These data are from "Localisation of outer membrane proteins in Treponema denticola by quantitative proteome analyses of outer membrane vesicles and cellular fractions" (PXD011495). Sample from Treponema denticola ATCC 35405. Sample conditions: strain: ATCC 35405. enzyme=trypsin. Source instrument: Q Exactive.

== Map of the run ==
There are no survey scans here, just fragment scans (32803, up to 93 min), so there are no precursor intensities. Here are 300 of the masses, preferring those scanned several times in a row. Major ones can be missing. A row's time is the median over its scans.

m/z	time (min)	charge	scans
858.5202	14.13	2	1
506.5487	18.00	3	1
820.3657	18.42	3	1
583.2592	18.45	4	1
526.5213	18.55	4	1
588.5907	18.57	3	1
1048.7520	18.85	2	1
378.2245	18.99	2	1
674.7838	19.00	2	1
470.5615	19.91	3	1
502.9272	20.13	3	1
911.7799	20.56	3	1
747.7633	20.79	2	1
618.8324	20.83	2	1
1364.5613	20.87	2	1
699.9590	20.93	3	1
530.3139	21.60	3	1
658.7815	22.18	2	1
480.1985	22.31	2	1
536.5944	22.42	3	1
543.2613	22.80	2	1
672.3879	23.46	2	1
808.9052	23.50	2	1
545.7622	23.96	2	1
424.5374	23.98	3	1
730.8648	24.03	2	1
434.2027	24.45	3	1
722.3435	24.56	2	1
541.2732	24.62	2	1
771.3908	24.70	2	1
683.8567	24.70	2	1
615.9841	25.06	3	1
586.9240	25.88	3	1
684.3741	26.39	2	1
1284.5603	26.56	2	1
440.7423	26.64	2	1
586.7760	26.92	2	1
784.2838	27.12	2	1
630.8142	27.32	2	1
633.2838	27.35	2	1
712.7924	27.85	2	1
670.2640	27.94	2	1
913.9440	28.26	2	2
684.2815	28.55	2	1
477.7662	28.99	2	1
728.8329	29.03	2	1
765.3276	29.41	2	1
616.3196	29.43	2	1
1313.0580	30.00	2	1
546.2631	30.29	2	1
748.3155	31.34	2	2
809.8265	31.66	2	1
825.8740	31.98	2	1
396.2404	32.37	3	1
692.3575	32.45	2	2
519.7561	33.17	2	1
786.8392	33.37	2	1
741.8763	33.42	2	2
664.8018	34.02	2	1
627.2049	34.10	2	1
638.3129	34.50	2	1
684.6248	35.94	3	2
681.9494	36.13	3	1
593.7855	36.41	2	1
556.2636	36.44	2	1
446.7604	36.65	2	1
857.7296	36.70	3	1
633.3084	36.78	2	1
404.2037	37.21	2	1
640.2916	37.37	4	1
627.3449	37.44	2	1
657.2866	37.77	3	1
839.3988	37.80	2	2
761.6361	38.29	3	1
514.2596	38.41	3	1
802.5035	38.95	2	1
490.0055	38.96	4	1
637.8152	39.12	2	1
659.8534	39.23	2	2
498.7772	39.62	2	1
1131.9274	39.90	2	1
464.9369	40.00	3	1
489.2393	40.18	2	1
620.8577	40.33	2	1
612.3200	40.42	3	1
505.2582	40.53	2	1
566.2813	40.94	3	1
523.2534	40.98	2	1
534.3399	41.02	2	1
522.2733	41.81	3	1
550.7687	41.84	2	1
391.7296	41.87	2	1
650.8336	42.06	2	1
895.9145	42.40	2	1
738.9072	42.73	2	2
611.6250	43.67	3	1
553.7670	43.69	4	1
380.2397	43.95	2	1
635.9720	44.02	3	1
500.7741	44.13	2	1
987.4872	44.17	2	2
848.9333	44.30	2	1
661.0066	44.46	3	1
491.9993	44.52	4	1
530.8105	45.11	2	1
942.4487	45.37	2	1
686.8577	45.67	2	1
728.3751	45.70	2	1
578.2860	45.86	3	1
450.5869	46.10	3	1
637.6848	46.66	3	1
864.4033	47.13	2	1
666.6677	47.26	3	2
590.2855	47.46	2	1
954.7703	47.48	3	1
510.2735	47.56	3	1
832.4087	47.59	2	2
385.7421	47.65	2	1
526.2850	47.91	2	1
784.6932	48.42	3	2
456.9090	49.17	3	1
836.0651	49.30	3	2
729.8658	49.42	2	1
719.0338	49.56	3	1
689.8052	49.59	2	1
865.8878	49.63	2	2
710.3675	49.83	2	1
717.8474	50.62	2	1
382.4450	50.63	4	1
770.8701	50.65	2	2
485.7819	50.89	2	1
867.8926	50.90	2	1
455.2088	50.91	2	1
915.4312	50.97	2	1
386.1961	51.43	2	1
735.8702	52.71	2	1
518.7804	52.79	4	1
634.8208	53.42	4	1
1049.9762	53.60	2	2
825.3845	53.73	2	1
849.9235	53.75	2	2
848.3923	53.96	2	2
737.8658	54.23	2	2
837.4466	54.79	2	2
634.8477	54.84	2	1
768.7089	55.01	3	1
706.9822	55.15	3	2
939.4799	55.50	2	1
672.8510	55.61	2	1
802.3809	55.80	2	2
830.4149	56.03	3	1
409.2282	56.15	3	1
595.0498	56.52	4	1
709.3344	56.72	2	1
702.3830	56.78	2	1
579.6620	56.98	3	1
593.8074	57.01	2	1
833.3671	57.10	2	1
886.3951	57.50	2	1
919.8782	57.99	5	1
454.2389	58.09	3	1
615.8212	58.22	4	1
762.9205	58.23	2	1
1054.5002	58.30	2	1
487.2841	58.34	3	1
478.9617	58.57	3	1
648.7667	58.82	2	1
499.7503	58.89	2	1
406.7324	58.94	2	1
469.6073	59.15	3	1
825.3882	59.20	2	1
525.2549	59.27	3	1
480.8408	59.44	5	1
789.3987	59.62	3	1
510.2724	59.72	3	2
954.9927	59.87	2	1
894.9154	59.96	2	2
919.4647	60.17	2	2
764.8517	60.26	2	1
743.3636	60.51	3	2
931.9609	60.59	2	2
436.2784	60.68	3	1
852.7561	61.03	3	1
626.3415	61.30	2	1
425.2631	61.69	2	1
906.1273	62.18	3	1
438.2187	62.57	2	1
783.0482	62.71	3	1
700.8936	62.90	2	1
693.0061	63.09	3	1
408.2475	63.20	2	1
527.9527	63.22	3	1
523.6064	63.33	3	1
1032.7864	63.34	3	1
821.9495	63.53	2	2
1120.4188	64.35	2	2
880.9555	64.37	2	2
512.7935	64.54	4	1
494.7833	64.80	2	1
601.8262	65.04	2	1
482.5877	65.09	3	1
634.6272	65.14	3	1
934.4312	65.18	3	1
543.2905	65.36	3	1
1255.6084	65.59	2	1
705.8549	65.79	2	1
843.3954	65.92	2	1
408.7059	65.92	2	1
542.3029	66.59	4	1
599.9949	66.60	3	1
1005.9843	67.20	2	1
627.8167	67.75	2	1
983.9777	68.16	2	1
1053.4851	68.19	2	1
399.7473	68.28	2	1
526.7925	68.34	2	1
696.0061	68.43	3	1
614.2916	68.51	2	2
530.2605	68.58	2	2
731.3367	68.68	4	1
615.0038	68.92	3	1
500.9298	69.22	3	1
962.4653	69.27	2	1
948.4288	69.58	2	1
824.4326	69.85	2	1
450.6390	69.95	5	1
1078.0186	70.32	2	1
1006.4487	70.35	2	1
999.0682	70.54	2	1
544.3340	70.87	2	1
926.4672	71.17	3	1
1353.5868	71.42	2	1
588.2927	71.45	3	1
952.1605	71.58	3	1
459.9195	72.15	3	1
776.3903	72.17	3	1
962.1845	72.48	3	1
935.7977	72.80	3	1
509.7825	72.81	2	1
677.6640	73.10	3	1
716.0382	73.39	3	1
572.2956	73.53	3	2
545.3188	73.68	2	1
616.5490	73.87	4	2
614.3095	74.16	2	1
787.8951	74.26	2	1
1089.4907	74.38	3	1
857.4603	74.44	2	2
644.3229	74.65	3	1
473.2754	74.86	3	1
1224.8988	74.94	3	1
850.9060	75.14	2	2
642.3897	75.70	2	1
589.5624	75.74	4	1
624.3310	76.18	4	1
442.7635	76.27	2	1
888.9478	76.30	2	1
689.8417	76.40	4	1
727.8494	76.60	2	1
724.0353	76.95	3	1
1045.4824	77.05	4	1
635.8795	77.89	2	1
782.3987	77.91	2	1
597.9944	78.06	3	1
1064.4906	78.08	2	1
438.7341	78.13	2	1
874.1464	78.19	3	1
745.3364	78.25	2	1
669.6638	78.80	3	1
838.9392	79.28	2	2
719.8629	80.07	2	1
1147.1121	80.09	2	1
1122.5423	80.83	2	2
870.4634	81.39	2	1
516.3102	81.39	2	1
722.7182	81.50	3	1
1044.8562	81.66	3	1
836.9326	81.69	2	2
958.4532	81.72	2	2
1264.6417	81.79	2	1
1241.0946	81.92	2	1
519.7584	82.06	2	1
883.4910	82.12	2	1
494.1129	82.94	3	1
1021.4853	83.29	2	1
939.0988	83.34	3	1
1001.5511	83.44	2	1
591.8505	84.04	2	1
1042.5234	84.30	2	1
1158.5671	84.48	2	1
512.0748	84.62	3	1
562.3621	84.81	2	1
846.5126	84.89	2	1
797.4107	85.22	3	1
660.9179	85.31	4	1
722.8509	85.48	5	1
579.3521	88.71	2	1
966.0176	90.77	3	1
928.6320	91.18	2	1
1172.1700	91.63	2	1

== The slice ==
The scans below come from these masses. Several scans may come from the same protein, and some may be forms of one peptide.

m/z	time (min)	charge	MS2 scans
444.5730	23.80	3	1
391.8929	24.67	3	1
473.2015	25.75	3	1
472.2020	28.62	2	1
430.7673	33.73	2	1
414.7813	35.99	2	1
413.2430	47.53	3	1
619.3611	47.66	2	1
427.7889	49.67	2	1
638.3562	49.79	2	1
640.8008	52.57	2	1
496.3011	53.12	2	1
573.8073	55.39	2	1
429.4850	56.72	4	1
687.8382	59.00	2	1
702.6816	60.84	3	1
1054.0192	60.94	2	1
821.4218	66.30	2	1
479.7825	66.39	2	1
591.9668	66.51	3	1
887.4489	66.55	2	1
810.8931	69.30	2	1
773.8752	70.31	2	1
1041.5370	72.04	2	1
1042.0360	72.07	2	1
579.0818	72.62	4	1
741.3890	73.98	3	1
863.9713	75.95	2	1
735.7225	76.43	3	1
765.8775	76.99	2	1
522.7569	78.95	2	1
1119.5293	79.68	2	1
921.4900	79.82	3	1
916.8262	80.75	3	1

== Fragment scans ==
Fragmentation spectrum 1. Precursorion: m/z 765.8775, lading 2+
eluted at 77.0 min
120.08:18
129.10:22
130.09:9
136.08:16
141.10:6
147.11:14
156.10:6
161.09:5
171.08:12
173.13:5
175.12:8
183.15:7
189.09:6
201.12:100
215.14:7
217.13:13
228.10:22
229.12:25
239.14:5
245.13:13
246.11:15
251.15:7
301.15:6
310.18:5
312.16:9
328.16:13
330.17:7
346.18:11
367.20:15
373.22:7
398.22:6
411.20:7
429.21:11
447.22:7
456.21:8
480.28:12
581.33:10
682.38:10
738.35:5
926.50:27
Marked peaks: immonium F (120.08) | y(1)-H2O (129.10) | y(1)-NH3 (130.09) | immonium Y (136.08) | y(1) (147.11) | int(TS-CO) (161.09) | int(TS-H2O) (171.08) | int(TS) (189.09) | a(2) (201.12) | int(IT) (215.14) | int(PF-CO) (217.13) | int(TSG-H2O) (228.10) | b(2) (229.12) | int(PF) (245.13) | int(TSG) (246.11) | y(2) (310.18) | b(3)-H2O (312.16) | int(PFT-H2O) (328.16) | b(3) (330.17) | int(PFT) (346.18) | y(3) (367.20) | int(PFTT) (447.22) | b(5)-H2O (456.21) | y(4) (480.28) | y(5) (581.33) | y(6) (682.38) | y(8) (926.50)
Candidate: DITSGMPFTTLGYK
Certainty: 99%
Protein: cysteine-S-conjugate beta-lyase (TDE_1669, Q73M41)

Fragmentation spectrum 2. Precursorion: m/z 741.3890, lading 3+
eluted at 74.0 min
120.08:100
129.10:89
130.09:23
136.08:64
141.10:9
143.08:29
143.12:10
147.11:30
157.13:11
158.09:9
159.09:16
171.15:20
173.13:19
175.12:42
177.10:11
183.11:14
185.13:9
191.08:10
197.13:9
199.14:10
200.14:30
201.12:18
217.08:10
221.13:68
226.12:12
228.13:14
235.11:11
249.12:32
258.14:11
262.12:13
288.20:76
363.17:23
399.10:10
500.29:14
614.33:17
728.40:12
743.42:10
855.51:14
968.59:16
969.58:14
Marked peaks: immonium F (120.08) | int(IA-CO) (157.13) | y(1)-NH3 (158.09) | y(1) (175.12) | int(IA) (185.13) | int(NI-CO) (200.14) | a(2) (221.13) | int(NI) (228.13) | b(2) (249.12) | int(FN) (262.12) | y(2) (288.20) | b(3) (363.17) | y(4) (500.29) | y(5) (614.33) | y(8) (968.59)
Candidate: TFNIAGMGM(+15.99)SNIIIKNPDIR at M+1
Certainty: 45%
Other possibilities: TFNIAGM(+15.99)GMSNIIIKNPDIR at M+1 (45%)
Protein: cysteine-S-conjugate beta-lyase (TDE_1669, Q73M41)

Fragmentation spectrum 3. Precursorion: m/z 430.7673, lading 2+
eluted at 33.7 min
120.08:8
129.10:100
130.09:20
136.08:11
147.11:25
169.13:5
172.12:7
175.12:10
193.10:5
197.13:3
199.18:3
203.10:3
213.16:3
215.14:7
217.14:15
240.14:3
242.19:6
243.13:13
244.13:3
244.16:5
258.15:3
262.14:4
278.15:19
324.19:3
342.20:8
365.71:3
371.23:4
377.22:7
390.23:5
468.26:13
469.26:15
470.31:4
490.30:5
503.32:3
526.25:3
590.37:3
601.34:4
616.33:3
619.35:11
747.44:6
Marked peaks: y(1)-H2O (129.10) | y(1)-NH3 (130.09) | y(1) (147.11) | b(2) (242.19) | y(2) (278.15) | int(ELV-H2O) (324.19) | int(ELV) (342.20) | y(6)-NH3^2 (365.71) | b(3) (371.23) | y(3) (377.22) | y(4) (490.30) | y(5)-H2O (601.34) | y(5) (619.35) | y(6) (747.44)
Candidate: LKELVMK
Certainty: 98%
Protein: Anti-sigma factor antagonist (TDE_1122, Q73NN0)

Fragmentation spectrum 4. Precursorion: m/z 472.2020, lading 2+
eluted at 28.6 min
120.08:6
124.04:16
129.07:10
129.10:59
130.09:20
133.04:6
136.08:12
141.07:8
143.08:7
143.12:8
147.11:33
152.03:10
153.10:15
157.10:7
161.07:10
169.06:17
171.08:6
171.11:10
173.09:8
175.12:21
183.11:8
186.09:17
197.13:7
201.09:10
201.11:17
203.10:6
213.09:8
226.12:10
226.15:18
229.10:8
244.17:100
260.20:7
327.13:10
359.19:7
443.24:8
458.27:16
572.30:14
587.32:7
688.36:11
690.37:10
Marked peaks: y(1)-H2O (129.10) | y(1)-NH3 (130.09) | immonium C(cam) (133.04) | immonium Y (136.08) | y(1) (147.11)
Candidate: AC(+57.02)EIC(+57.02)YK
Certainty: 60%
Other possibilities: anything else (40%)
Protein: cysteine-S-conjugate beta-lyase (TDE_1669, Q73M41), if the peptide is right

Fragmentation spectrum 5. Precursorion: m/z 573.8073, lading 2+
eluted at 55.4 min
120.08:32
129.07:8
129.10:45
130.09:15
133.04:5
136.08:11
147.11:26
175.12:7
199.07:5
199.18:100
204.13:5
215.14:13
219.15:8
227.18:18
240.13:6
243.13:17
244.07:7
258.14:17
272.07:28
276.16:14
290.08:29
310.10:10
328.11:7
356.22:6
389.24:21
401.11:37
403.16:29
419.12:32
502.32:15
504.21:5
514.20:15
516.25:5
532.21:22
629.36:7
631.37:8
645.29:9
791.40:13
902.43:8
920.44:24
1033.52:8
Marked peaks: y(1)-H2O (129.10) | y(1)-NH3 (130.09) | immonium C(cam) (133.04) | y(1) (147.11) | a(2) (199.18) | int(IE-CO) (215.14) | b(2) (227.18) | int(IE) (243.13) | y(2)-H2O (258.14) | int(EC(+57.02)-H2O) (272.07) | y(2) (276.16) | int(EC(+57.02)) (290.08) | b(3) (356.22) | y(3) (389.24) | int(EC(+57.02)E-H2O) (401.11) | int(IEC(+57.02)) (403.16) | int(EC(+57.02)E) (419.12) | y(4) (502.32) | b(4) (516.25) | int(IEC(+57.02)E) (532.21) | y(5) (631.37) | b(5) (645.29) | y(6) (791.40) | y(7)-H2O (902.43) | y(7) (920.44) | y(8) (1033.52)
Candidate: IIEC(+57.02)ELLEK
Certainty: 99%
Protein: cysteine-S-conjugate beta-lyase (TDE_1669, Q73M41)

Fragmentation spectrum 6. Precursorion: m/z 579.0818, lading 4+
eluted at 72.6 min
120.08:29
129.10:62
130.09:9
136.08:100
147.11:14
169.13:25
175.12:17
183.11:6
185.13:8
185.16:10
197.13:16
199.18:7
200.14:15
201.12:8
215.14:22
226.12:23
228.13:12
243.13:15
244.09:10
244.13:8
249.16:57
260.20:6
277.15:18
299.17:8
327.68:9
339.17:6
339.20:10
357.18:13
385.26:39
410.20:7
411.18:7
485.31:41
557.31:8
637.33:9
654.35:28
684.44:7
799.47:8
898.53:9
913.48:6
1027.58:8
Marked peaks: y(1)-H2O (129.10) | y(1)-NH3 (130.09) | immonium Y (136.08) | y(1) (147.11) | a(2) (249.16) | y(2) (260.20) | b(2) (277.15) | int(NLA) (299.17) | int(IEN-H2O) (339.17) | int(PQI) (339.20) | int(IEN) (357.18) | y(4) (485.31) | y(6) (684.44) | y(7) (799.47) | y(8) (898.53) | y(9) (1027.58)
Candidate: IYIENLALLDKEVDAKPQIK
Certainty: 90%
Protein: PolyA polymerase family protein (TDE_1726, Q73LY6)

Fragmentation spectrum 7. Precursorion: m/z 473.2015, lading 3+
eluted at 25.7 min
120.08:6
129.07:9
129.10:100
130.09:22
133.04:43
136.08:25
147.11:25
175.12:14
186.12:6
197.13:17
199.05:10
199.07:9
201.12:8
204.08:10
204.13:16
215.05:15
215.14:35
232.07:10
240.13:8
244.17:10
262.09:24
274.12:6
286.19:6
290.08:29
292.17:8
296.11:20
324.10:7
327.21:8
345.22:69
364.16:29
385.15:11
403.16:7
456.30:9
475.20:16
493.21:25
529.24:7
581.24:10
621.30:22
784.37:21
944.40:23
Marked peaks: y(1)-H2O (129.10) | y(1)-NH3 (130.09) | immonium C(cam) (133.04) | immonium Y (136.08) | y(1) (147.11) | y(2)-H2O (186.12) | a(2) (204.08) | y(2) (204.13) | b(2) (232.07) | y(3) (364.16) | int(C(+57.02)EI-H2O) (385.15) | int(C(+57.02)EI) (403.16) | y(4)-H2O (475.20) | y(4) (493.21) | y(8)^2 (529.24) | int(C(+57.02)YKE) (581.24) | y(5) (621.30) | y(6) (784.37) | y(7) (944.40)
Candidate: AC(+57.02)EIC(+57.02)YKEC(+57.02)GK
Certainty: 99%
Protein: cysteine-S-conjugate beta-lyase (TDE_1669, Q73M41)

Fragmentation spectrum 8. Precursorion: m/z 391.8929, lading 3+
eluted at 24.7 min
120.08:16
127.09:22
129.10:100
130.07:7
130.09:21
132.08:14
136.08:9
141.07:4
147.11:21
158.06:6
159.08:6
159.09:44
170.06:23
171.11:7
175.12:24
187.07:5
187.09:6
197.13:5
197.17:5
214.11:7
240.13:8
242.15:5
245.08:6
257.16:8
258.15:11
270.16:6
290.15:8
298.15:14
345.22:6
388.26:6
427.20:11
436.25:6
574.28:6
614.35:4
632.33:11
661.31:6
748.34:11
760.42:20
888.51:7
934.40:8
Marked peaks: y(1)-H2O (129.10) | y(1)-NH3 (130.09) | y(1) (147.11) | immonium W (159.09) | y(2)-H2O (257.16) | y(2)-NH3 (258.15) | y(3) (388.26) | y(7)-NH3^2 (436.25) | y(5) (632.33) | y(6) (760.42) | y(7) (888.51)
Candidate: VWKKDELQK
Certainty: 98%
Protein: cysteine-S-conjugate beta-lyase (TDE_1669, Q73M41)

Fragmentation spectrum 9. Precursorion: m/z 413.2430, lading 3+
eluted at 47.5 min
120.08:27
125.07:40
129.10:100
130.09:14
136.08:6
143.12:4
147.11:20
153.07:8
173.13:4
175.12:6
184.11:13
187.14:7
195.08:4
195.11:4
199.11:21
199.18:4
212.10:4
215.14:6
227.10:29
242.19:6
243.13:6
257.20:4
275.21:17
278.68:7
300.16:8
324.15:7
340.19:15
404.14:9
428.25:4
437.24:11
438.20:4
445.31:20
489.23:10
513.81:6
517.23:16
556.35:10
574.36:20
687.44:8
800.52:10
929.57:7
Marked peaks: y(1)-H2O (129.10) | y(1)-NH3 (130.09) | y(1) (147.11) | a(2) (184.11) | b(2)-NH3 (195.08) | b(2) (212.10) | y(2)-H2O (257.20) | y(2) (275.21) | y(5)-H2O^2 (278.68) | int(IEG) (300.16) | int(PPE) (324.15) | int(PEL) (340.19) | int(EGLK) (428.25) | int(PPEL) (437.24) | b(4) (438.20) | y(4) (445.31) | y(9)^2 (513.81) | y(5)-H2O (556.35) | y(5) (574.36) | y(6) (687.44) | y(7) (800.52) | y(8) (929.57)
Candidate: NPPELIEGLKK
Certainty: 99%
Protein: cysteine-S-conjugate beta-lyase (TDE_1669, Q73M41)

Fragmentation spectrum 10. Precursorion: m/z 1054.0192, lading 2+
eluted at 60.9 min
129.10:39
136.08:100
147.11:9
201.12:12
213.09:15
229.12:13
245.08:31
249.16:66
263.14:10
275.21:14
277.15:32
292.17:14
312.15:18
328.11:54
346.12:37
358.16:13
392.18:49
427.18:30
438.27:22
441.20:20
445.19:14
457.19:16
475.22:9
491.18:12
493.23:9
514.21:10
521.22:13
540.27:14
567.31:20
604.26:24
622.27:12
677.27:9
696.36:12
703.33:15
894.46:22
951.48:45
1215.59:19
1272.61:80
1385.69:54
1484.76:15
Marked peaks: y(1)-H2O (129.10) | immonium Y (136.08) | y(1) (147.11) | int(TV) (201.12) | int(LD) (229.12) | int(DE) (245.08) | a(2) (249.16) | y(2) (275.21) | b(2) (277.15) | int(YK) (292.17) | int(DET-H2O) (328.11) | int(DET) (346.12) | int(LDE) (358.16) | b(3) (392.18) | y(3) (438.27) | int(DETV) (445.19) | int(PTEE) (457.19) | a(4) (493.23) | b(4) (521.22) | y(4) (567.31) | b(5)-H2O (604.26) | b(5) (622.27) | y(5) (696.36) | b(6)-H2O (703.33) | y(7) (894.46) | y(8) (951.48) | y(10) (1215.59) | y(11) (1272.61) | y(12) (1385.69) | y(13) (1484.76)
Candidate: YLDETVLGYTGPTEEYKK at M+1
Certainty: 99%
Protein: cysteine-S-conjugate beta-lyase (TDE_1669, Q73M41)

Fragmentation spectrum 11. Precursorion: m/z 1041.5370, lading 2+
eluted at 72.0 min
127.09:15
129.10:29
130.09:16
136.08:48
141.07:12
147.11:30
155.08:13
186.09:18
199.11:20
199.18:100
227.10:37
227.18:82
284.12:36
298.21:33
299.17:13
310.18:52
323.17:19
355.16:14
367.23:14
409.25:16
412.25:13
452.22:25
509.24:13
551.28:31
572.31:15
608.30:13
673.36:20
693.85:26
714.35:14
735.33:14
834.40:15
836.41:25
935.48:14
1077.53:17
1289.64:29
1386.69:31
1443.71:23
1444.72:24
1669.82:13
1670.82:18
Marked peaks: int(GP-CO) (127.09) | y(1)-H2O (129.10) | y(1)-NH3 (130.09) | immonium Y (136.08) | y(1) (147.11) | int(GP) (155.08) | int(AN) (186.09) | int(PE-CO) (199.11) | a(2) (199.18) | int(PE) (227.10) | b(2) (227.18) | int(PEG) (284.12) | b(3) (298.21) | int(IAN) (299.17) | y(2) (310.18) | int(PPQ) (323.17) | int(PQE) (355.16) | y(3) (409.25) | b(4) (412.25) | int(PPQEV) (551.28) | y(4) (572.31) | y(5) (673.36) | y(11)^2 (693.85) | int(PPQEVY) (714.35) | y(6) (836.41) | y(7) (935.48) | y(10) (1289.64) | y(11) (1386.69) | y(12) (1443.71) | y(12) 13C (1444.72) | y(14) (1669.82) | y(14) 13C (1670.82)
Candidate: LIANPEGPPQEVYTYVYK at M+1
Certainty: 99%
Protein: PolyA polymerase family protein (TDE_1726, Q73LY6)

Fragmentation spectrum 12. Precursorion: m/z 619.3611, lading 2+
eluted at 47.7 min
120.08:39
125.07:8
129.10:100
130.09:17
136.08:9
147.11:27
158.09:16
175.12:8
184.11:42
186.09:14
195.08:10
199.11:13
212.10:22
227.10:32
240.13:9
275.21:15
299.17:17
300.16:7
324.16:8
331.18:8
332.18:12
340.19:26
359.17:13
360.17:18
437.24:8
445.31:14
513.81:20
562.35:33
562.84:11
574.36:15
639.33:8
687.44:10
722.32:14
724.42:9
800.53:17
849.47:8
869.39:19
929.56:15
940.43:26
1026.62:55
The same neutral mass as scan 9, in a different charge state and at about the same time. Shared peaks include scan 9's y(1), y(2), y(4), y(5), y(6), y(7), y(8) and y(9)^2.
Marked peaks: y(1)-H2O (129.10) | y(1)-NH3 (130.09) | y(1) (147.11) | a(2) (184.11) | b(2)-NH3 (195.08) | int(PE-CO) (199.11) | b(2) (212.10) | int(PE) (227.10) | y(2) (275.21) | int(IEG) (300.16) | int(PPE) (324.16) | int(PEL) (340.19) | int(PPEL) (437.24) | y(4) (445.31) | y(9)^2 (513.81) | y(5) (574.36) | int(PELIEG) (639.33) | y(6) (687.44) | y(7) (800.53) | y(8) (929.56) | y(9) (1026.62)
Candidate: NPPELIEGLKK
Certainty: 99%
Protein: cysteine-S-conjugate beta-lyase (TDE_1669, Q73M41)

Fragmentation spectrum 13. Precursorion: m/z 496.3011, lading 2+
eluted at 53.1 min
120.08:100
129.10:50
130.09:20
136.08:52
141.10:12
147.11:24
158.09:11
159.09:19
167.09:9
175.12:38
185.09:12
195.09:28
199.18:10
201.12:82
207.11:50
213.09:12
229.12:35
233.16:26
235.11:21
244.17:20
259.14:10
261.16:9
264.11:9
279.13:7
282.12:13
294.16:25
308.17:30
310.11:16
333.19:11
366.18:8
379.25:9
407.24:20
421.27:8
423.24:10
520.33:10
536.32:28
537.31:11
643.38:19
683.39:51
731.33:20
Marked peaks: y(1)-H2O (129.10) | y(1)-NH3 (130.09) | y(1) (147.11) | a(2) (201.12) | b(2) (229.12) | y(2) (244.17) | int(GHV) (294.16) | int(IGH) (308.17) | int(IGHV) (407.24) | y(5) (537.31)
Candidate: DLLIGHVPK
Certainty: 98%
Protein: PolyA polymerase family protein (TDE_1726, Q73LY6)

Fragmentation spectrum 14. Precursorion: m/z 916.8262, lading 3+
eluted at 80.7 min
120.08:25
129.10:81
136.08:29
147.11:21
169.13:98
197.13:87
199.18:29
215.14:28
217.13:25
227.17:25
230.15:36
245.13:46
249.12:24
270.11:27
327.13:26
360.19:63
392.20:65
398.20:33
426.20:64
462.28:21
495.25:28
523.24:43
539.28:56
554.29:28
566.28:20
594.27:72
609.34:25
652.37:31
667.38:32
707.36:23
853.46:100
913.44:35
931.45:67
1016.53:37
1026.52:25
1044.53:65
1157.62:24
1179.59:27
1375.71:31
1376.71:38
Marked peaks: immonium F (120.08) | y(1)-H2O (129.10) | immonium Y (136.08) | y(1) (147.11) | a(2) (249.12) | int(PGD) (270.11) | int(PGDG) (327.13) | int(PVY) (360.19) | int(PFF) (392.20) | int(KPGD) (398.20) | int(PGDGV) (426.20) | y(4) (462.28) | int(PGDGVI) (539.28) | int(PFFMA) (594.27) | y(5) (609.34) | int(PFFMAI) (707.36) | y(7) (853.46) | b(9)-H2O (913.44) | b(9) (931.45) | y(8) (1016.53) | b(10)-H2O (1026.52) | b(10) (1044.53) | b(11) (1157.62) | y(9) (1179.59) | y(11) (1375.71) | y(11) 13C (1376.71)
Candidate: EFTKPGDGVIIITPVYYPFFMAIK at M+2
Certainty: 90%
Protein: cysteine-S-conjugate beta-lyase (TDE_1669, Q73M41)

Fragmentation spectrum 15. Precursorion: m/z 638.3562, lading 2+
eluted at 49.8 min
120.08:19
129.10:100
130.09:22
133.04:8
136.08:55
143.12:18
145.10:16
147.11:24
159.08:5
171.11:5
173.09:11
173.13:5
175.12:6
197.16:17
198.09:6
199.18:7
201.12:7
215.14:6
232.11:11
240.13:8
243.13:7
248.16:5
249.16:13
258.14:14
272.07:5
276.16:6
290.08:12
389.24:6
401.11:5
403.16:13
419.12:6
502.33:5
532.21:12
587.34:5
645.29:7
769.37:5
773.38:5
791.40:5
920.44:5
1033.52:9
Marked peaks: y(1)-H2O (129.10) | y(1)-NH3 (130.09) | immonium C(cam) (133.04) | y(1) (147.11) | y(2)-H2O (258.14) | y(2) (276.16) | y(3) (389.24) | y(4) (502.33) | b(6) (773.38) | y(6) (791.40) | y(7) (920.44) | y(8) (1033.52)
Candidate: KIIEC(+57.02)ELLEK at M+1
Certainty: 99%
Protein: cysteine-S-conjugate beta-lyase (TDE_1669, Q73M41)

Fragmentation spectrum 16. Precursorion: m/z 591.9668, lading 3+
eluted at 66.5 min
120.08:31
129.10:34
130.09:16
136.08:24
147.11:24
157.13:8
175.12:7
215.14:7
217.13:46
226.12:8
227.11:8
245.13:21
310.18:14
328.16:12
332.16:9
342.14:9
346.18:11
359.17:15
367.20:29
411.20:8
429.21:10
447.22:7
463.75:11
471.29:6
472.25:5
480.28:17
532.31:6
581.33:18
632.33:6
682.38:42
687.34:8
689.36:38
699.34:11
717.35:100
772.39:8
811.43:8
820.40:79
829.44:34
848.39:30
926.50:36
Relative to scan 1, the neutral mass is about 243.14 Da heavier. The peaks in common include scan 1's y(1), y(2), y(3), y(4), y(5), y(6) and y(8). Moved by the same mass: that scan's b(2) to 472.25 (b(4) here).
Marked peaks: immonium F (120.08) | y(1)-H2O (129.10) | y(1)-NH3 (130.09) | immonium Y (136.08) | y(1) (147.11) | int(IT) (215.14) | int(PF-CO) (217.13) | b(2)-NH3 (227.11) | int(PF) (245.13) | y(2) (310.18) | int(PFT-H2O) (328.16) | b(3)-NH3 (342.14) | int(PFT) (346.18) | b(3) (359.17) | y(3) (367.20) | int(PFTT) (447.22) | y(8)^2 (463.75) | b(4) (472.25) | y(4) (480.28) | y(5) (581.33) | y(6) (682.38) | a(7) (689.36) | b(7)-H2O (699.34) | b(7) (717.35) | y(7)-H2O (811.43) | a(8) (820.40) | y(7) (829.44) | b(8) (848.39) | y(8) (926.50)
Candidate: SRDITSGMPFTTLGYK
Certainty: 99%
Protein: cysteine-S-conjugate beta-lyase (TDE_1669, Q73M41)

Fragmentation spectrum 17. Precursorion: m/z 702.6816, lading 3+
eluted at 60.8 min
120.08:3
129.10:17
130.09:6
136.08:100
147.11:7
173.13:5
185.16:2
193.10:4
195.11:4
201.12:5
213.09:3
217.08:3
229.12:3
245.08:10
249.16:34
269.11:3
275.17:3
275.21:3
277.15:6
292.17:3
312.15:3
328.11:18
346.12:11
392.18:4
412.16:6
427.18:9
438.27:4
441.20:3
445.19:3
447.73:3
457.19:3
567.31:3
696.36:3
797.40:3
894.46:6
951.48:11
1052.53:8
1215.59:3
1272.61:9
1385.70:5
Marked peaks: y(1)-H2O (129.10) | y(1)-NH3 (130.09) | immonium Y (136.08) | y(1) (147.11) | int(TV-CO) (173.13) | int(TV) (201.12) | int(DE-CO) (217.08) | int(LD) (229.12) | int(DE) (245.08) | a(2) (249.16) | y(2) (275.21) | b(2) (277.15) | int(YK) (292.17) | int(DET-H2O) (328.11) | int(DET) (346.12) | b(3) (392.18) | y(3) (438.27) | int(DETV) (445.19) | y(7)^2 (447.73) | int(PTEE) (457.19) | y(4) (567.31) | y(5) (696.36) | y(6) (797.40) | y(7) (894.46) | y(8) (951.48) | y(9) (1052.53) | y(10) (1215.59) | y(11) (1272.61) | y(12) (1385.70)
Candidate: YLDETVLGYTGPTEEYKK
Certainty: 99%
Protein: cysteine-S-conjugate beta-lyase (TDE_1669, Q73M41)

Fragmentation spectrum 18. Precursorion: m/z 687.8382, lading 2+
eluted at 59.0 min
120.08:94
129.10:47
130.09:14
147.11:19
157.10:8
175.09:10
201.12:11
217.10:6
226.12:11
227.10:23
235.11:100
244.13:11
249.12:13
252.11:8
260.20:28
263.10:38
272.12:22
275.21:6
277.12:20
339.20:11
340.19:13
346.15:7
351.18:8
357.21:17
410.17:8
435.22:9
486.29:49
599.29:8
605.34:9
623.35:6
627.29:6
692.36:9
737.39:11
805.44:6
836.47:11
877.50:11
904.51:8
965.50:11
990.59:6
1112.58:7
Marked peaks: immonium F (120.08) | y(1)-H2O (129.10) | y(1)-NH3 (130.09) | y(1) (147.11) | int(PE) (227.10) | a(2) (235.11) | int(FE-CO) (249.12) | int(NH) (252.11) | y(2) (260.20) | b(2) (263.10) | int(FE) (277.12) | int(PEI) (340.19) | int(VNH) (351.18) | b(3) (410.17) | y(4) (486.29) | y(5)-H2O (605.34) | y(5) (623.35) | y(6) (737.39) | y(7) (836.47) | y(8) (965.50) | y(9) (1112.58)
Candidate: DFFEVNHPEIK
Certainty: 99%
Protein: cysteine-S-conjugate beta-lyase (TDE_1669, Q73M41)

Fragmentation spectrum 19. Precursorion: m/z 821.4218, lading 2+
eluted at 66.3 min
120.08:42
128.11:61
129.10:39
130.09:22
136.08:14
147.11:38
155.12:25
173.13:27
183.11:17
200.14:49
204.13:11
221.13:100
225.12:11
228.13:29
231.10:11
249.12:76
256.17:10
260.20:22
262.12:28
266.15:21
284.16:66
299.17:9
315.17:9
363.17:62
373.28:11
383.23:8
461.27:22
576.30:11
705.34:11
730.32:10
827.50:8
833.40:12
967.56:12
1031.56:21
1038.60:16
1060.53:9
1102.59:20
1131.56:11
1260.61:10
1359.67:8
Marked peaks: immonium F (120.08) | y(1)-H2O (129.10) | y(1)-NH3 (130.09) | y(1) (147.11) | a(2) (221.13) | b(2) (249.12) | y(2) (260.20) | int(NIA) (299.17) | int(SNI) (315.17) | b(3) (363.17) | y(3) (373.28) | y(8)-CH4SO (827.50) | y(10)-CH4SO (1031.56) | y(11)-CH4SO (1102.59)
Candidate: TFNIAGM(+15.99)GM(+15.99)SNIIIK
Certainty: 90%
Protein: cysteine-S-conjugate beta-lyase (TDE_1669, Q73M41)

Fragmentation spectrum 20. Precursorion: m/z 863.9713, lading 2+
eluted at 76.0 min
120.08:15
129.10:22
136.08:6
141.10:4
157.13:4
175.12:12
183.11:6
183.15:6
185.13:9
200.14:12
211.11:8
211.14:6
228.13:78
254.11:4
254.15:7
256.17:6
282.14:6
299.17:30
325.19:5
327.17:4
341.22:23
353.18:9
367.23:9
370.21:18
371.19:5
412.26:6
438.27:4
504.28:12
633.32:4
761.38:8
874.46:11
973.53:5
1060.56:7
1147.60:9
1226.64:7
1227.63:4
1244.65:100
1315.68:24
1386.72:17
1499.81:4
Marked peaks: int(LA-CO) (157.13) | y(1) (175.12) | int(LA) (185.13) | a(2) (200.14) | b(2)-NH3 (211.11) | b(2) (228.13) | int(LAA) (256.17) | int(NLA) (299.17) | int(AAPS) (327.17) | b(3) (341.22) | int(IQE-H2O) (353.18) | int(NLAA) (370.21) | int(IQE) (371.19) | b(4) (412.26) | y(4) (504.28) | y(5) (633.32) | y(6) (761.38) | y(7) (874.46) | y(8) (973.53) | y(9) (1060.56) | y(10) (1147.60) | y(11)-H2O (1226.64) | y(11)-NH3 (1227.63) | y(11) (1244.65) | y(12) (1315.68) | y(13) (1386.72) | y(14) (1499.81)
Candidate: INLAAPSSVIQESLER
Certainty: 99%
Protein: cysteine-S-conjugate beta-lyase (TDE_1669, Q73M41)

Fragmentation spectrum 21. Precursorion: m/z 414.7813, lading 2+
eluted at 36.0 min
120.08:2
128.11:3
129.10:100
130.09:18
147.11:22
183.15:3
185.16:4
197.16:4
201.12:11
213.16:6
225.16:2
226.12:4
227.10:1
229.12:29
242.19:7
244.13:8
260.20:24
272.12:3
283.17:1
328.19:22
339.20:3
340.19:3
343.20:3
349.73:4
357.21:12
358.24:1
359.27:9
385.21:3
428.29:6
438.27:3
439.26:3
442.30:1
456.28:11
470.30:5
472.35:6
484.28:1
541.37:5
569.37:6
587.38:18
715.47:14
Marked peaks: y(1)-H2O (129.10) | y(1)-NH3 (130.09) | y(1) (147.11) | b(2)-NH3 (225.16) | b(2) (242.19) | y(2) (260.20) | int(DIV) (328.19) | b(3)-H2O (339.20) | b(3)-NH3 (340.19) | y(6)-NH3^2 (349.73) | b(3) (357.21) | y(6)^2 (358.24) | y(3) (359.27) | a(4) (442.30) | int(KDIV) (456.28) | b(4) (470.30) | y(4) (472.35) | a(5) (541.37) | b(5) (569.37) | y(5) (587.38) | y(6) (715.47)
Candidate: IKDIVLK
Certainty: 99%
Protein: cysteine-S-conjugate beta-lyase (TDE_1669, Q73M41)

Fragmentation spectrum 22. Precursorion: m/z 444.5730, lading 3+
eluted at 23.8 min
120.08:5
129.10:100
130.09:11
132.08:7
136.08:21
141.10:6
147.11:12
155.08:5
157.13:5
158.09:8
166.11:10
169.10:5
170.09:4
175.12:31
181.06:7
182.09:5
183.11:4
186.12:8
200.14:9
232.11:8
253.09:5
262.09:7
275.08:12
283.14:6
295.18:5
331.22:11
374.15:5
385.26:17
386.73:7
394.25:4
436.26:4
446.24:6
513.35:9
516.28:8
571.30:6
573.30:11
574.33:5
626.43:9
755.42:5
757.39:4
Marked peaks: y(1)-NH3 (158.09) | y(2)^2 (166.11) | b(2)-NH3 (169.10) | y(1) (175.12) | b(2) (186.12) | b(3)-NH3 (283.14) | y(2) (331.22) | int(NC(+57.02)V) (374.15) | y(7)^2 (386.73) | y(8)^2 (436.26) | y(9)^2 (516.28) | y(5)-NH3 (571.30) | y(10)^2 (573.30) | y(7)-NH3 (755.42)
Candidate: GKNC(+57.02)VAIAADRR at M+1
Certainty: 90%

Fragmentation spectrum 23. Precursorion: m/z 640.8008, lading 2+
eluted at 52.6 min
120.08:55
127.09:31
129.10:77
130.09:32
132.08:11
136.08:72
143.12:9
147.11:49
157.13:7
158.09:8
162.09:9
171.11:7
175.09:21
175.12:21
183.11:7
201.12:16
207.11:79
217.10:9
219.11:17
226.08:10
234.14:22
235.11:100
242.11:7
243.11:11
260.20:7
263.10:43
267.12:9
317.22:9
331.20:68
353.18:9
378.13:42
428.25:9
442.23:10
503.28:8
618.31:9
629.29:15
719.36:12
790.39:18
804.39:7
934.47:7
Marked peaks: immonium F (120.08) | y(1)-H2O (129.10) | y(1)-NH3 (130.09) | y(1) (147.11) | y(2) (234.14) | a(2) (235.11) | b(2) (263.10) | y(3) (331.20) | b(3) (378.13) | y(4)-H2O (442.23) | y(6) (618.31) | y(7) (719.36) | y(8) (790.39)
Candidate: DFDIATSAEPSK
Certainty: 90%
Protein: PolyA polymerase family protein (TDE_1726, Q73LY6)

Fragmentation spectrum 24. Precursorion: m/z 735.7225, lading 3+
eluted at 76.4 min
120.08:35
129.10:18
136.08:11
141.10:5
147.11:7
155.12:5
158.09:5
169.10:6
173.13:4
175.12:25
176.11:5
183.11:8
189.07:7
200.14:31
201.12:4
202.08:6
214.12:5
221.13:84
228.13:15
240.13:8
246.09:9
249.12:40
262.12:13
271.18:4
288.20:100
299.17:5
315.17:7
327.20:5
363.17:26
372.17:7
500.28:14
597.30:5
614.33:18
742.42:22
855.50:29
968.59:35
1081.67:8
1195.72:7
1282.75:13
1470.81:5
Marked peaks: immonium F (120.08) | y(1)-NH3 (158.09) | y(1) (175.12) | int(GM) (189.07) | int(NI-CO) (200.14) | int(SN) (202.08) | a(2) (221.13) | int(NI) (228.13) | int(GMG) (246.09) | b(2) (249.12) | int(FN) (262.12) | y(2)-NH3 (271.18) | y(2) (288.20) | int(NIA) (299.17) | int(SNI) (315.17) | b(3) (363.17) | y(4) (500.28) | y(5)-NH3 (597.30) | y(5) (614.33) | y(6) (742.42) | y(7) (855.50) | y(8) (968.59) | y(9) (1081.67) | y(10) (1195.72) | y(11) (1282.75) | y(13) (1470.81)
Candidate: TFNIAGMGMSNIIIKNPDIR
Certainty: 99%
Protein: cysteine-S-conjugate beta-lyase (TDE_1669, Q73M41)

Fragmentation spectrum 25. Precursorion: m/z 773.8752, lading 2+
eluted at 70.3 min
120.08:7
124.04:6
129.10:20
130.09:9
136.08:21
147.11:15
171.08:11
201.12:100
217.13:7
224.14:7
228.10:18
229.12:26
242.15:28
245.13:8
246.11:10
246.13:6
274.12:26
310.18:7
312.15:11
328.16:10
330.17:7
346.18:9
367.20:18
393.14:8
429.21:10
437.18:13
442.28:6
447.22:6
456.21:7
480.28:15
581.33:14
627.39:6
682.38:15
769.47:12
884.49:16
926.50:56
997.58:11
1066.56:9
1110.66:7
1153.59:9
Against scan 1, the neutral mass is about 16.00 Da heavier. Recurring here: that scan's b(3), y(1), y(2), y(3), y(4), y(5), y(6) and y(8).
Marked peaks: immonium F (120.08) | y(1)-H2O (129.10) | y(1)-NH3 (130.09) | immonium Y (136.08) | y(1) (147.11) | a(2) (201.12) | int(PF-CO) (217.13) | int(TSG-H2O) (228.10) | b(2) (229.12) | int(PF) (245.13) | int(TSG) (246.11) | y(2) (310.18) | b(3)-H2O (312.15) | int(PFT-H2O) (328.16) | b(3) (330.17) | int(PFT) (346.18) | y(3) (367.20) | int(TSGM(+15.99)) (393.14) | int(PFTT) (447.22) | b(5)-H2O (456.21) | y(4) (480.28) | y(5) (581.33) | y(6) (682.38) | y(8) (926.50) | y(10)-CH4SO (1066.56) | y(11)-CH4SO (1153.59)
Candidate: DITSGM(+15.99)PFTTLGYK
Certainty: 99%
Protein: cysteine-S-conjugate beta-lyase (TDE_1669, Q73M41)
Probably mixed in: SWYLIDAAGKPLGR (2+), giving b(2) (274.12) | b(3) (437.18) | y(4) (442.28) | y(6) (627.39) | y(8) (769.47) | y(9) (884.49) | y(10) (997.58) | y(11) (1110.66)

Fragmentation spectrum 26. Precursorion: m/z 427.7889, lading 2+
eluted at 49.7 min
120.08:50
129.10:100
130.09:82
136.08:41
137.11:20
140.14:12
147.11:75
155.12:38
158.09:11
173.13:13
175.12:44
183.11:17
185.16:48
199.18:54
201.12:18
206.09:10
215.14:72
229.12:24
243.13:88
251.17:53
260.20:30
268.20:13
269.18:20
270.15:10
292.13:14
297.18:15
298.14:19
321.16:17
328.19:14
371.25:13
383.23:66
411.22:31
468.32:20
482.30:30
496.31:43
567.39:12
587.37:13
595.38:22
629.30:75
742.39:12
Relative to scan 21, the neutral mass is about 26.02 Da heavier. Recurring here: scan 21's y(1), y(2) and y(5). Shifted by that mass: scan 21's b(2) to 268.20, b(3) to 383.23, b(4) to 496.31, b(5) to 595.38.
Marked peaks: y(1)-H2O (129.10) | y(1)-NH3 (130.09) | y(1) (147.11) | b(2)-NH3 (251.17) | y(2) (260.20) | b(2) (268.20) | int(DIV) (328.19) | b(3) (383.23) | a(4) (468.32) | b(4) (496.31) | a(5) (567.39) | y(5) (587.37) | b(5) (595.38)
Candidate: (+26.02)-IKDIVLK
Certainty: 80%
Other possibilities: anything else (20%)
Protein: cysteine-S-conjugate beta-lyase (TDE_1669, Q73M41), if the peptide is right

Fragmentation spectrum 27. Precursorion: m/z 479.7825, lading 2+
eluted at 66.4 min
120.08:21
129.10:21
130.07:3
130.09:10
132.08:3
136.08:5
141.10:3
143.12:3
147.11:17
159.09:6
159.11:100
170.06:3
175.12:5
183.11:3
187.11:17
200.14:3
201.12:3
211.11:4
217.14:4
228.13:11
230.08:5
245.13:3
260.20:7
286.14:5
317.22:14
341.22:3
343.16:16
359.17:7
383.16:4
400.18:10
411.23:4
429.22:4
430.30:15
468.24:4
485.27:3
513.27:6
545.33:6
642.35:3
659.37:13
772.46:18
Marked peaks: y(1)-H2O (129.10) | y(1)-NH3 (130.09) | y(1) (147.11) | a(2) (159.11) | b(2) (187.11) | int(LN-CO) (200.14) | int(LN) (228.13) | int(ND) (230.08) | y(2) (260.20) | int(DLG) (286.14) | y(3) (317.22) | int(LND) (343.16) | int(NDLG) (400.18) | y(4) (430.30) | y(5) (545.33) | b(6) (642.35) | y(6) (659.37) | y(7) (772.46)
Candidate: SVLNDLGIK
Certainty: 99%
Protein: PolyA polymerase family protein (TDE_1726, Q73LY6)

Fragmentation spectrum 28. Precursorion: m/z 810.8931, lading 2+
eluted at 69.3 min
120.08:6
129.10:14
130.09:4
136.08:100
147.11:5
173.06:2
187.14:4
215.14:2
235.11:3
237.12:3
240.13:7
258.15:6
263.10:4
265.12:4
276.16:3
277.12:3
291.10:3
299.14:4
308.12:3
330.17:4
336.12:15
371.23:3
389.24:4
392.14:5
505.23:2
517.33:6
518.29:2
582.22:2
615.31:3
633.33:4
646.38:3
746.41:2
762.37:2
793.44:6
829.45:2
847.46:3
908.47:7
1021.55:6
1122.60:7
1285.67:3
Marked peaks: immonium F (120.08) | y(1)-H2O (129.10) | y(1)-NH3 (130.09) | immonium Y (136.08) | y(1) (147.11) | b(2) (173.06) | int(TI-CO) (187.14) | int(TI) (215.14) | int(DF-CO) (235.11) | int(YT-CO) (237.12) | y(2)-H2O (258.15) | int(DF) (263.10) | int(YT) (265.12) | y(2) (276.16) | int(FE) (277.12) | a(3) (308.12) | int(TID) (330.17) | b(3) (336.12) | y(3)-H2O (371.23) | y(3) (389.24) | int(DFE) (392.14) | int(IDFE) (505.23) | y(4) (517.33) | b(5)-H2O (582.22) | y(5) (646.38) | y(6) (793.44) | y(7) (908.47) | y(8) (1021.55) | y(9) (1122.60) | y(10) (1285.67)
Candidate: DGYYTIDFEKLEK
Certainty: 99%
Protein: cysteine-S-conjugate beta-lyase (TDE_1669, Q73M41)

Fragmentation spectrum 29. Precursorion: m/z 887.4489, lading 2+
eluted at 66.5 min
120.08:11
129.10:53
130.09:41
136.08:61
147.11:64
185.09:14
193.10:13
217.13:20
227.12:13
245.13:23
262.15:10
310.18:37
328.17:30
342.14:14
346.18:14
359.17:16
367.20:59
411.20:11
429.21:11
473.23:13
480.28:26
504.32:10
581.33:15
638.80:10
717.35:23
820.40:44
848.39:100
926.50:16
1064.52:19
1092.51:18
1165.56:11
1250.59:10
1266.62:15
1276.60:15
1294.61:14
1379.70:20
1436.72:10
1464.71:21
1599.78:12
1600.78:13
Same neutral mass as scan 16, at another charge and at about the same time. Shared peaks include that scan's b(7), b(8), y(1), y(2), y(3), y(4), y(5) and y(8).
Marked peaks: immonium F (120.08) | y(1)-H2O (129.10) | y(1)-NH3 (130.09) | immonium Y (136.08) | y(1) (147.11) | int(PF-CO) (217.13) | b(2)-NH3 (227.12) | int(PF) (245.13) | y(2) (310.18) | int(PFT-H2O) (328.17) | b(3)-NH3 (342.14) | int(PFT) (346.18) | b(3) (359.17) | y(3) (367.20) | b(9)^2 (473.23) | y(4) (480.28) | y(5) (581.33) | b(12)-H2O^2 (638.80) | b(7) (717.35) | a(8) (820.40) | b(8) (848.39) | y(8) (926.50) | a(10) (1064.52) | b(10) (1092.51) | a(12) (1266.62) | b(12)-H2O (1276.60) | b(12) (1294.61) | a(14) (1436.72) | b(14) (1464.71)
Candidate: SRDITSGMPFTTLGYK
Certainty: 99%
Protein: cysteine-S-conjugate beta-lyase (TDE_1669, Q73M41)

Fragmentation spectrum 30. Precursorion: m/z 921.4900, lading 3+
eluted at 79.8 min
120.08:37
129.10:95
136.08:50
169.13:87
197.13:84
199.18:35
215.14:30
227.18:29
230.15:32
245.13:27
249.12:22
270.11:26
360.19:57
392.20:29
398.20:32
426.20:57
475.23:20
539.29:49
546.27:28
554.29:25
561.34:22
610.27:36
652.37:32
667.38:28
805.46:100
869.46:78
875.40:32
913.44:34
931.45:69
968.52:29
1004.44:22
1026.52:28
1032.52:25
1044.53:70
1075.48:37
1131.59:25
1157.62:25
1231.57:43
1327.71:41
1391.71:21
Marked peaks: immonium F (120.08) | y(1)-H2O (129.10) | immonium Y (136.08) | a(2) (249.12) | int(PGD) (270.11) | int(PVY) (360.19) | int(PFF) (392.20) | int(KPGD) (398.20) | int(PGDGV) (426.20) | y(5)-CH4SO (561.34) | int(PFFM(+15.99)A) (610.27) | y(7)-CH4SO (805.46) | y(7) (869.46) | b(9)-H2O (913.44) | b(9) (931.45) | y(8)-CH4SO (968.52) | b(10)-H2O (1026.52) | y(8) (1032.52) | b(10) (1044.53) | y(9)-CH4SO (1131.59) | b(11) (1157.62) | y(11)-CH4SO (1327.71) | y(11) (1391.71)
Candidate: EFTKPGDGVIIITPVYYPFFM(+15.99)AIK
Certainty: 90%
Protein: cysteine-S-conjugate beta-lyase (TDE_1669, Q73M41)

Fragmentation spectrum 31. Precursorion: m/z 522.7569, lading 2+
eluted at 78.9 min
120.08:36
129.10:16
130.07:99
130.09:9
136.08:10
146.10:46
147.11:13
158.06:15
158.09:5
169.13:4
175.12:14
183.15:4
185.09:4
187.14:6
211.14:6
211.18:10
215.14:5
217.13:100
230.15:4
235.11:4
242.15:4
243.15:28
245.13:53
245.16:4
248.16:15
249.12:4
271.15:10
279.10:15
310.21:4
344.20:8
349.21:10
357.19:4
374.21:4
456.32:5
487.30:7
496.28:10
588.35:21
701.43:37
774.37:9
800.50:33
Marked peaks: immonium F (120.08) | y(1)-H2O (129.10) | a(1) (130.07) | y(1)-NH3 (130.09) | immonium Y (136.08) | y(1) (147.11) | b(1) (158.06) | y(2)-H2O (230.15) | a(2) (243.15) | y(2) (248.16) | b(2) (271.15) | y(3) (349.21) | y(4) (496.28) | y(6) (774.37)
Candidate: (+26.02)-MIYDFTTK
Certainty: 90%
Protein: cysteine-S-conjugate beta-lyase (TDE_1669, Q73M41)

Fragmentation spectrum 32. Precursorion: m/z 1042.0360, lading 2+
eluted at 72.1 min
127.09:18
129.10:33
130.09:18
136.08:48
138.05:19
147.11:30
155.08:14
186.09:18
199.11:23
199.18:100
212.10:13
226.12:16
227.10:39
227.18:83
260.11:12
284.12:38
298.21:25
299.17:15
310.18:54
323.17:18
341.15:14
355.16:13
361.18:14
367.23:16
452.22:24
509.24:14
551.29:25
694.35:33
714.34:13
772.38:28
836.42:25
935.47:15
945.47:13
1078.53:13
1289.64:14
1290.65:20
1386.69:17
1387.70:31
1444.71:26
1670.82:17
Marked peaks: int(GP-CO) (127.09) | y(1)-H2O (129.10) | y(1)-NH3 (130.09) | immonium Y (136.08) | y(1) (147.11) | int(GP) (155.08) | int(AN) (186.09) | int(PE-CO) (199.11) | a(2) (199.18) | int(NP) (212.10) | int(PQ) (226.12) | int(PE) (227.10) | b(2) (227.18) | int(PEG) (284.12) | b(3) (298.21) | int(IAN) (299.17) | y(2) (310.18) | int(PPQ) (323.17) | int(NPE) (341.15) | int(PQE) (355.16) | int(PPQEV) (551.29) | int(PPQEVY) (714.34) | y(6) (836.42) | y(10) (1289.64) | y(10) 13C (1290.65) | y(11) (1386.69) | y(11) 13C (1387.70)
Candidate: LIANPEGPPQEVYTYVYK at M+2
Certainty: 90%
Protein: PolyA polymerase family protein (TDE_1726, Q73LY6)

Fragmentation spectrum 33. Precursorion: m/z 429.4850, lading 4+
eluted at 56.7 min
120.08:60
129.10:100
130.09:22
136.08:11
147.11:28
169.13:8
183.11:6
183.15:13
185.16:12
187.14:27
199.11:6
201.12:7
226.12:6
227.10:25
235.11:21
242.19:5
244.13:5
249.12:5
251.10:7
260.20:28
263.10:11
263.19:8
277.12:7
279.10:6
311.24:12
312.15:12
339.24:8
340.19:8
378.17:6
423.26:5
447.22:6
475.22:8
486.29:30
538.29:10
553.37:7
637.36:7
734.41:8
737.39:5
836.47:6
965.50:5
Compared with scan 18, this peptide measures about 340.25 Da heavier. Recurring here: scan 18's y(1), y(2), y(4), y(6), y(7) and y(8).
Marked peaks: immonium F (120.08) | y(1)-H2O (129.10) | y(1)-NH3 (130.09) | y(1) (147.11) | a(2) (185.16) | y(2)-H2O (242.19) | y(2) (260.20) | int(PEI) (340.19) | y(4) (486.29) | y(6) (737.39) | y(7) (836.47) | y(8) (965.50)
Candidate: IVKDFFEVNHPEIK
Certainty: 90%
Protein: cysteine-S-conjugate beta-lyase (TDE_1669, Q73M41)
Probably mixed in: TIKPIPVDYIK (3+), giving y(3) (423.26) | y(4) (538.29) | b(5) (553.37) | y(5) (637.36) | y(6) (734.41)

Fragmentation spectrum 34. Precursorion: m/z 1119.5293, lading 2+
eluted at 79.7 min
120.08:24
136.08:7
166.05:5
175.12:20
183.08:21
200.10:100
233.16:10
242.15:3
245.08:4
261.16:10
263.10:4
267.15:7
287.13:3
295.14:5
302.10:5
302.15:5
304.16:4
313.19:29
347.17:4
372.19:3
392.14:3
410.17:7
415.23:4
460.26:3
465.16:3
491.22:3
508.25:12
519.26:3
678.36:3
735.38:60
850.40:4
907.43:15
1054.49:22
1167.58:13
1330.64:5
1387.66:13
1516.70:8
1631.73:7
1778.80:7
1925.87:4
Marked peaks: immonium F (120.08) | immonium Y (136.08) | y(1) (175.12) | b(2)-NH3 (183.08) | b(2) (200.10) | int(IF-CO) (233.16) | int(QI) (242.15) | int(DE) (245.08) | int(IF) (261.16) | int(FD) (263.10) | int(FF-CO) (267.15) | y(2)-NH3 (287.13) | int(FF) (295.14) | int(DEG) (302.10) | y(2) (304.16) | b(3) (313.19) | int(FDE) (392.14) | int(FFD) (410.17) | b(4) (460.26) | int(DEGY) (465.16) | y(4)-NH3 (491.22) | y(4) (508.25) | y(6) (678.36) | y(7) (735.38) | y(8) (850.40) | y(9) (907.43) | y(10) (1054.49) | y(11) (1167.58) | y(12) (1330.64) | y(13) (1387.66) | y(14) (1516.70) | y(15) (1631.73) | y(16) (1778.80) | y(17) (1925.87)
Candidate: AQIFFDEGYIFGDGGIGFER
Certainty: 99%
Protein: cysteine-S-conjugate beta-lyase (TDE_1669, Q73M41)

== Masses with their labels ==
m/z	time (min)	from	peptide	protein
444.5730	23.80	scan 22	GKNC(+57.02)VAIAADRR at M+1	-
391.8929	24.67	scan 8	VWKKDELQK	cysteine-S-conjugate beta-lyase (Q73M41)
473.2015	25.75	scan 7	AC(+57.02)EIC(+57.02)YKEC(+57.02)GK	cysteine-S-conjugate beta-lyase (Q73M41)
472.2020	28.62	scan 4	AC(+57.02)EIC(+57.02)YK (uncertain)	cysteine-S-conjugate beta-lyase (Q73M41), if the peptide is right
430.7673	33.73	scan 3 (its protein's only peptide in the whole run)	LKELVMK	Anti-sigma factor antagonist (Q73NN0) (rests on one peptide)
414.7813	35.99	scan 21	IKDIVLK	cysteine-S-conjugate beta-lyase (Q73M41)
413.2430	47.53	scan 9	NPPELIEGLKK	cysteine-S-conjugate beta-lyase (Q73M41)
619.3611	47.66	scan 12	NPPELIEGLKK	cysteine-S-conjugate beta-lyase (Q73M41)
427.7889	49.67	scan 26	(+26.02)-IKDIVLK (uncertain)	cysteine-S-conjugate beta-lyase (Q73M41), if the peptide is right
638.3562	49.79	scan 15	KIIEC(+57.02)ELLEK at M+1	cysteine-S-conjugate beta-lyase (Q73M41)
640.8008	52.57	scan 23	DFDIATSAEPSK	PolyA polymerase family protein (Q73LY6)
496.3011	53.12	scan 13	DLLIGHVPK	PolyA polymerase family protein (Q73LY6)
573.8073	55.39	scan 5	IIEC(+57.02)ELLEK	cysteine-S-conjugate beta-lyase (Q73M41)
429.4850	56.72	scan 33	IVKDFFEVNHPEIK	cysteine-S-conjugate beta-lyase (Q73M41)
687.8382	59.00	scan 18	DFFEVNHPEIK	cysteine-S-conjugate beta-lyase (Q73M41)
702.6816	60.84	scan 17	YLDETVLGYTGPTEEYKK	cysteine-S-conjugate beta-lyase (Q73M41)
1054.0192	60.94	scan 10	YLDETVLGYTGPTEEYKK at M+1	cysteine-S-conjugate beta-lyase (Q73M41)
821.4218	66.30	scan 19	TFNIAGM(+15.99)GM(+15.99)SNIIIK	cysteine-S-conjugate beta-lyase (Q73M41)
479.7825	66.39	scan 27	SVLNDLGIK	PolyA polymerase family protein (Q73LY6)
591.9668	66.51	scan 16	SRDITSGMPFTTLGYK	cysteine-S-conjugate beta-lyase (Q73M41)
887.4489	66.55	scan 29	SRDITSGMPFTTLGYK	cysteine-S-conjugate beta-lyase (Q73M41)
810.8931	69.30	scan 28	DGYYTIDFEKLEK	cysteine-S-conjugate beta-lyase (Q73M41)
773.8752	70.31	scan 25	DITSGM(+15.99)PFTTLGYK	cysteine-S-conjugate beta-lyase (Q73M41)
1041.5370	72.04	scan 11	LIANPEGPPQEVYTYVYK at M+1	PolyA polymerase family protein (Q73LY6)
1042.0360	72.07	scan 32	LIANPEGPPQEVYTYVYK at M+2	PolyA polymerase family protein (Q73LY6)
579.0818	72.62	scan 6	IYIENLALLDKEVDAKPQIK	PolyA polymerase family protein (Q73LY6)
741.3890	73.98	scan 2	TFNIAGMGM(+15.99)SNIIIKNPDIR at M+1 (site uncertain)	cysteine-S-conjugate beta-lyase (Q73M41)
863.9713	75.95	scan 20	INLAAPSSVIQESLER	cysteine-S-conjugate beta-lyase (Q73M41)
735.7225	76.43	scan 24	TFNIAGMGMSNIIIKNPDIR	cysteine-S-conjugate beta-lyase (Q73M41)
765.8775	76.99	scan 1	DITSGMPFTTLGYK	cysteine-S-conjugate beta-lyase (Q73M41)
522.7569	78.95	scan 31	(+26.02)-MIYDFTTK	cysteine-S-conjugate beta-lyase (Q73M41)
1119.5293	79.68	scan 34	AQIFFDEGYIFGDGGIGFER	cysteine-S-conjugate beta-lyase (Q73M41)
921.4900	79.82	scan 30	EFTKPGDGVIIITPVYYPFFM(+15.99)AIK	cysteine-S-conjugate beta-lyase (Q73M41)
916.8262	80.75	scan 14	EFTKPGDGVIIITPVYYPFFMAIK at M+2	cysteine-S-conjugate beta-lyase (Q73M41)

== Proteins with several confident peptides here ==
- Scans 1, 2, 5, 7, 8, 9, 10, 12, 14, 15, 16, 17, 18, 19, 20, 21, 24, 25, 28, 29, 30, 31, 33 and 34: 18 peptides of cysteine-S-conjugate beta-lyase (TDE_1669, Q73M41). These scans cover residues 1-8, 45-73, 108-131, 136-158, 180-195, 239-258, 264-290, 305-318 and 350-385 of its 397 residues. Scans 4 and 26 may belong here too.
- Scans 6, 11, 13, 23, 27 and 32: 5 peptides of PolyA polymerase family protein (TDE_1726, Q73LY6). These scans cover residues 59-79, 264-283, 298-315 and 337-345 of its 380 residues.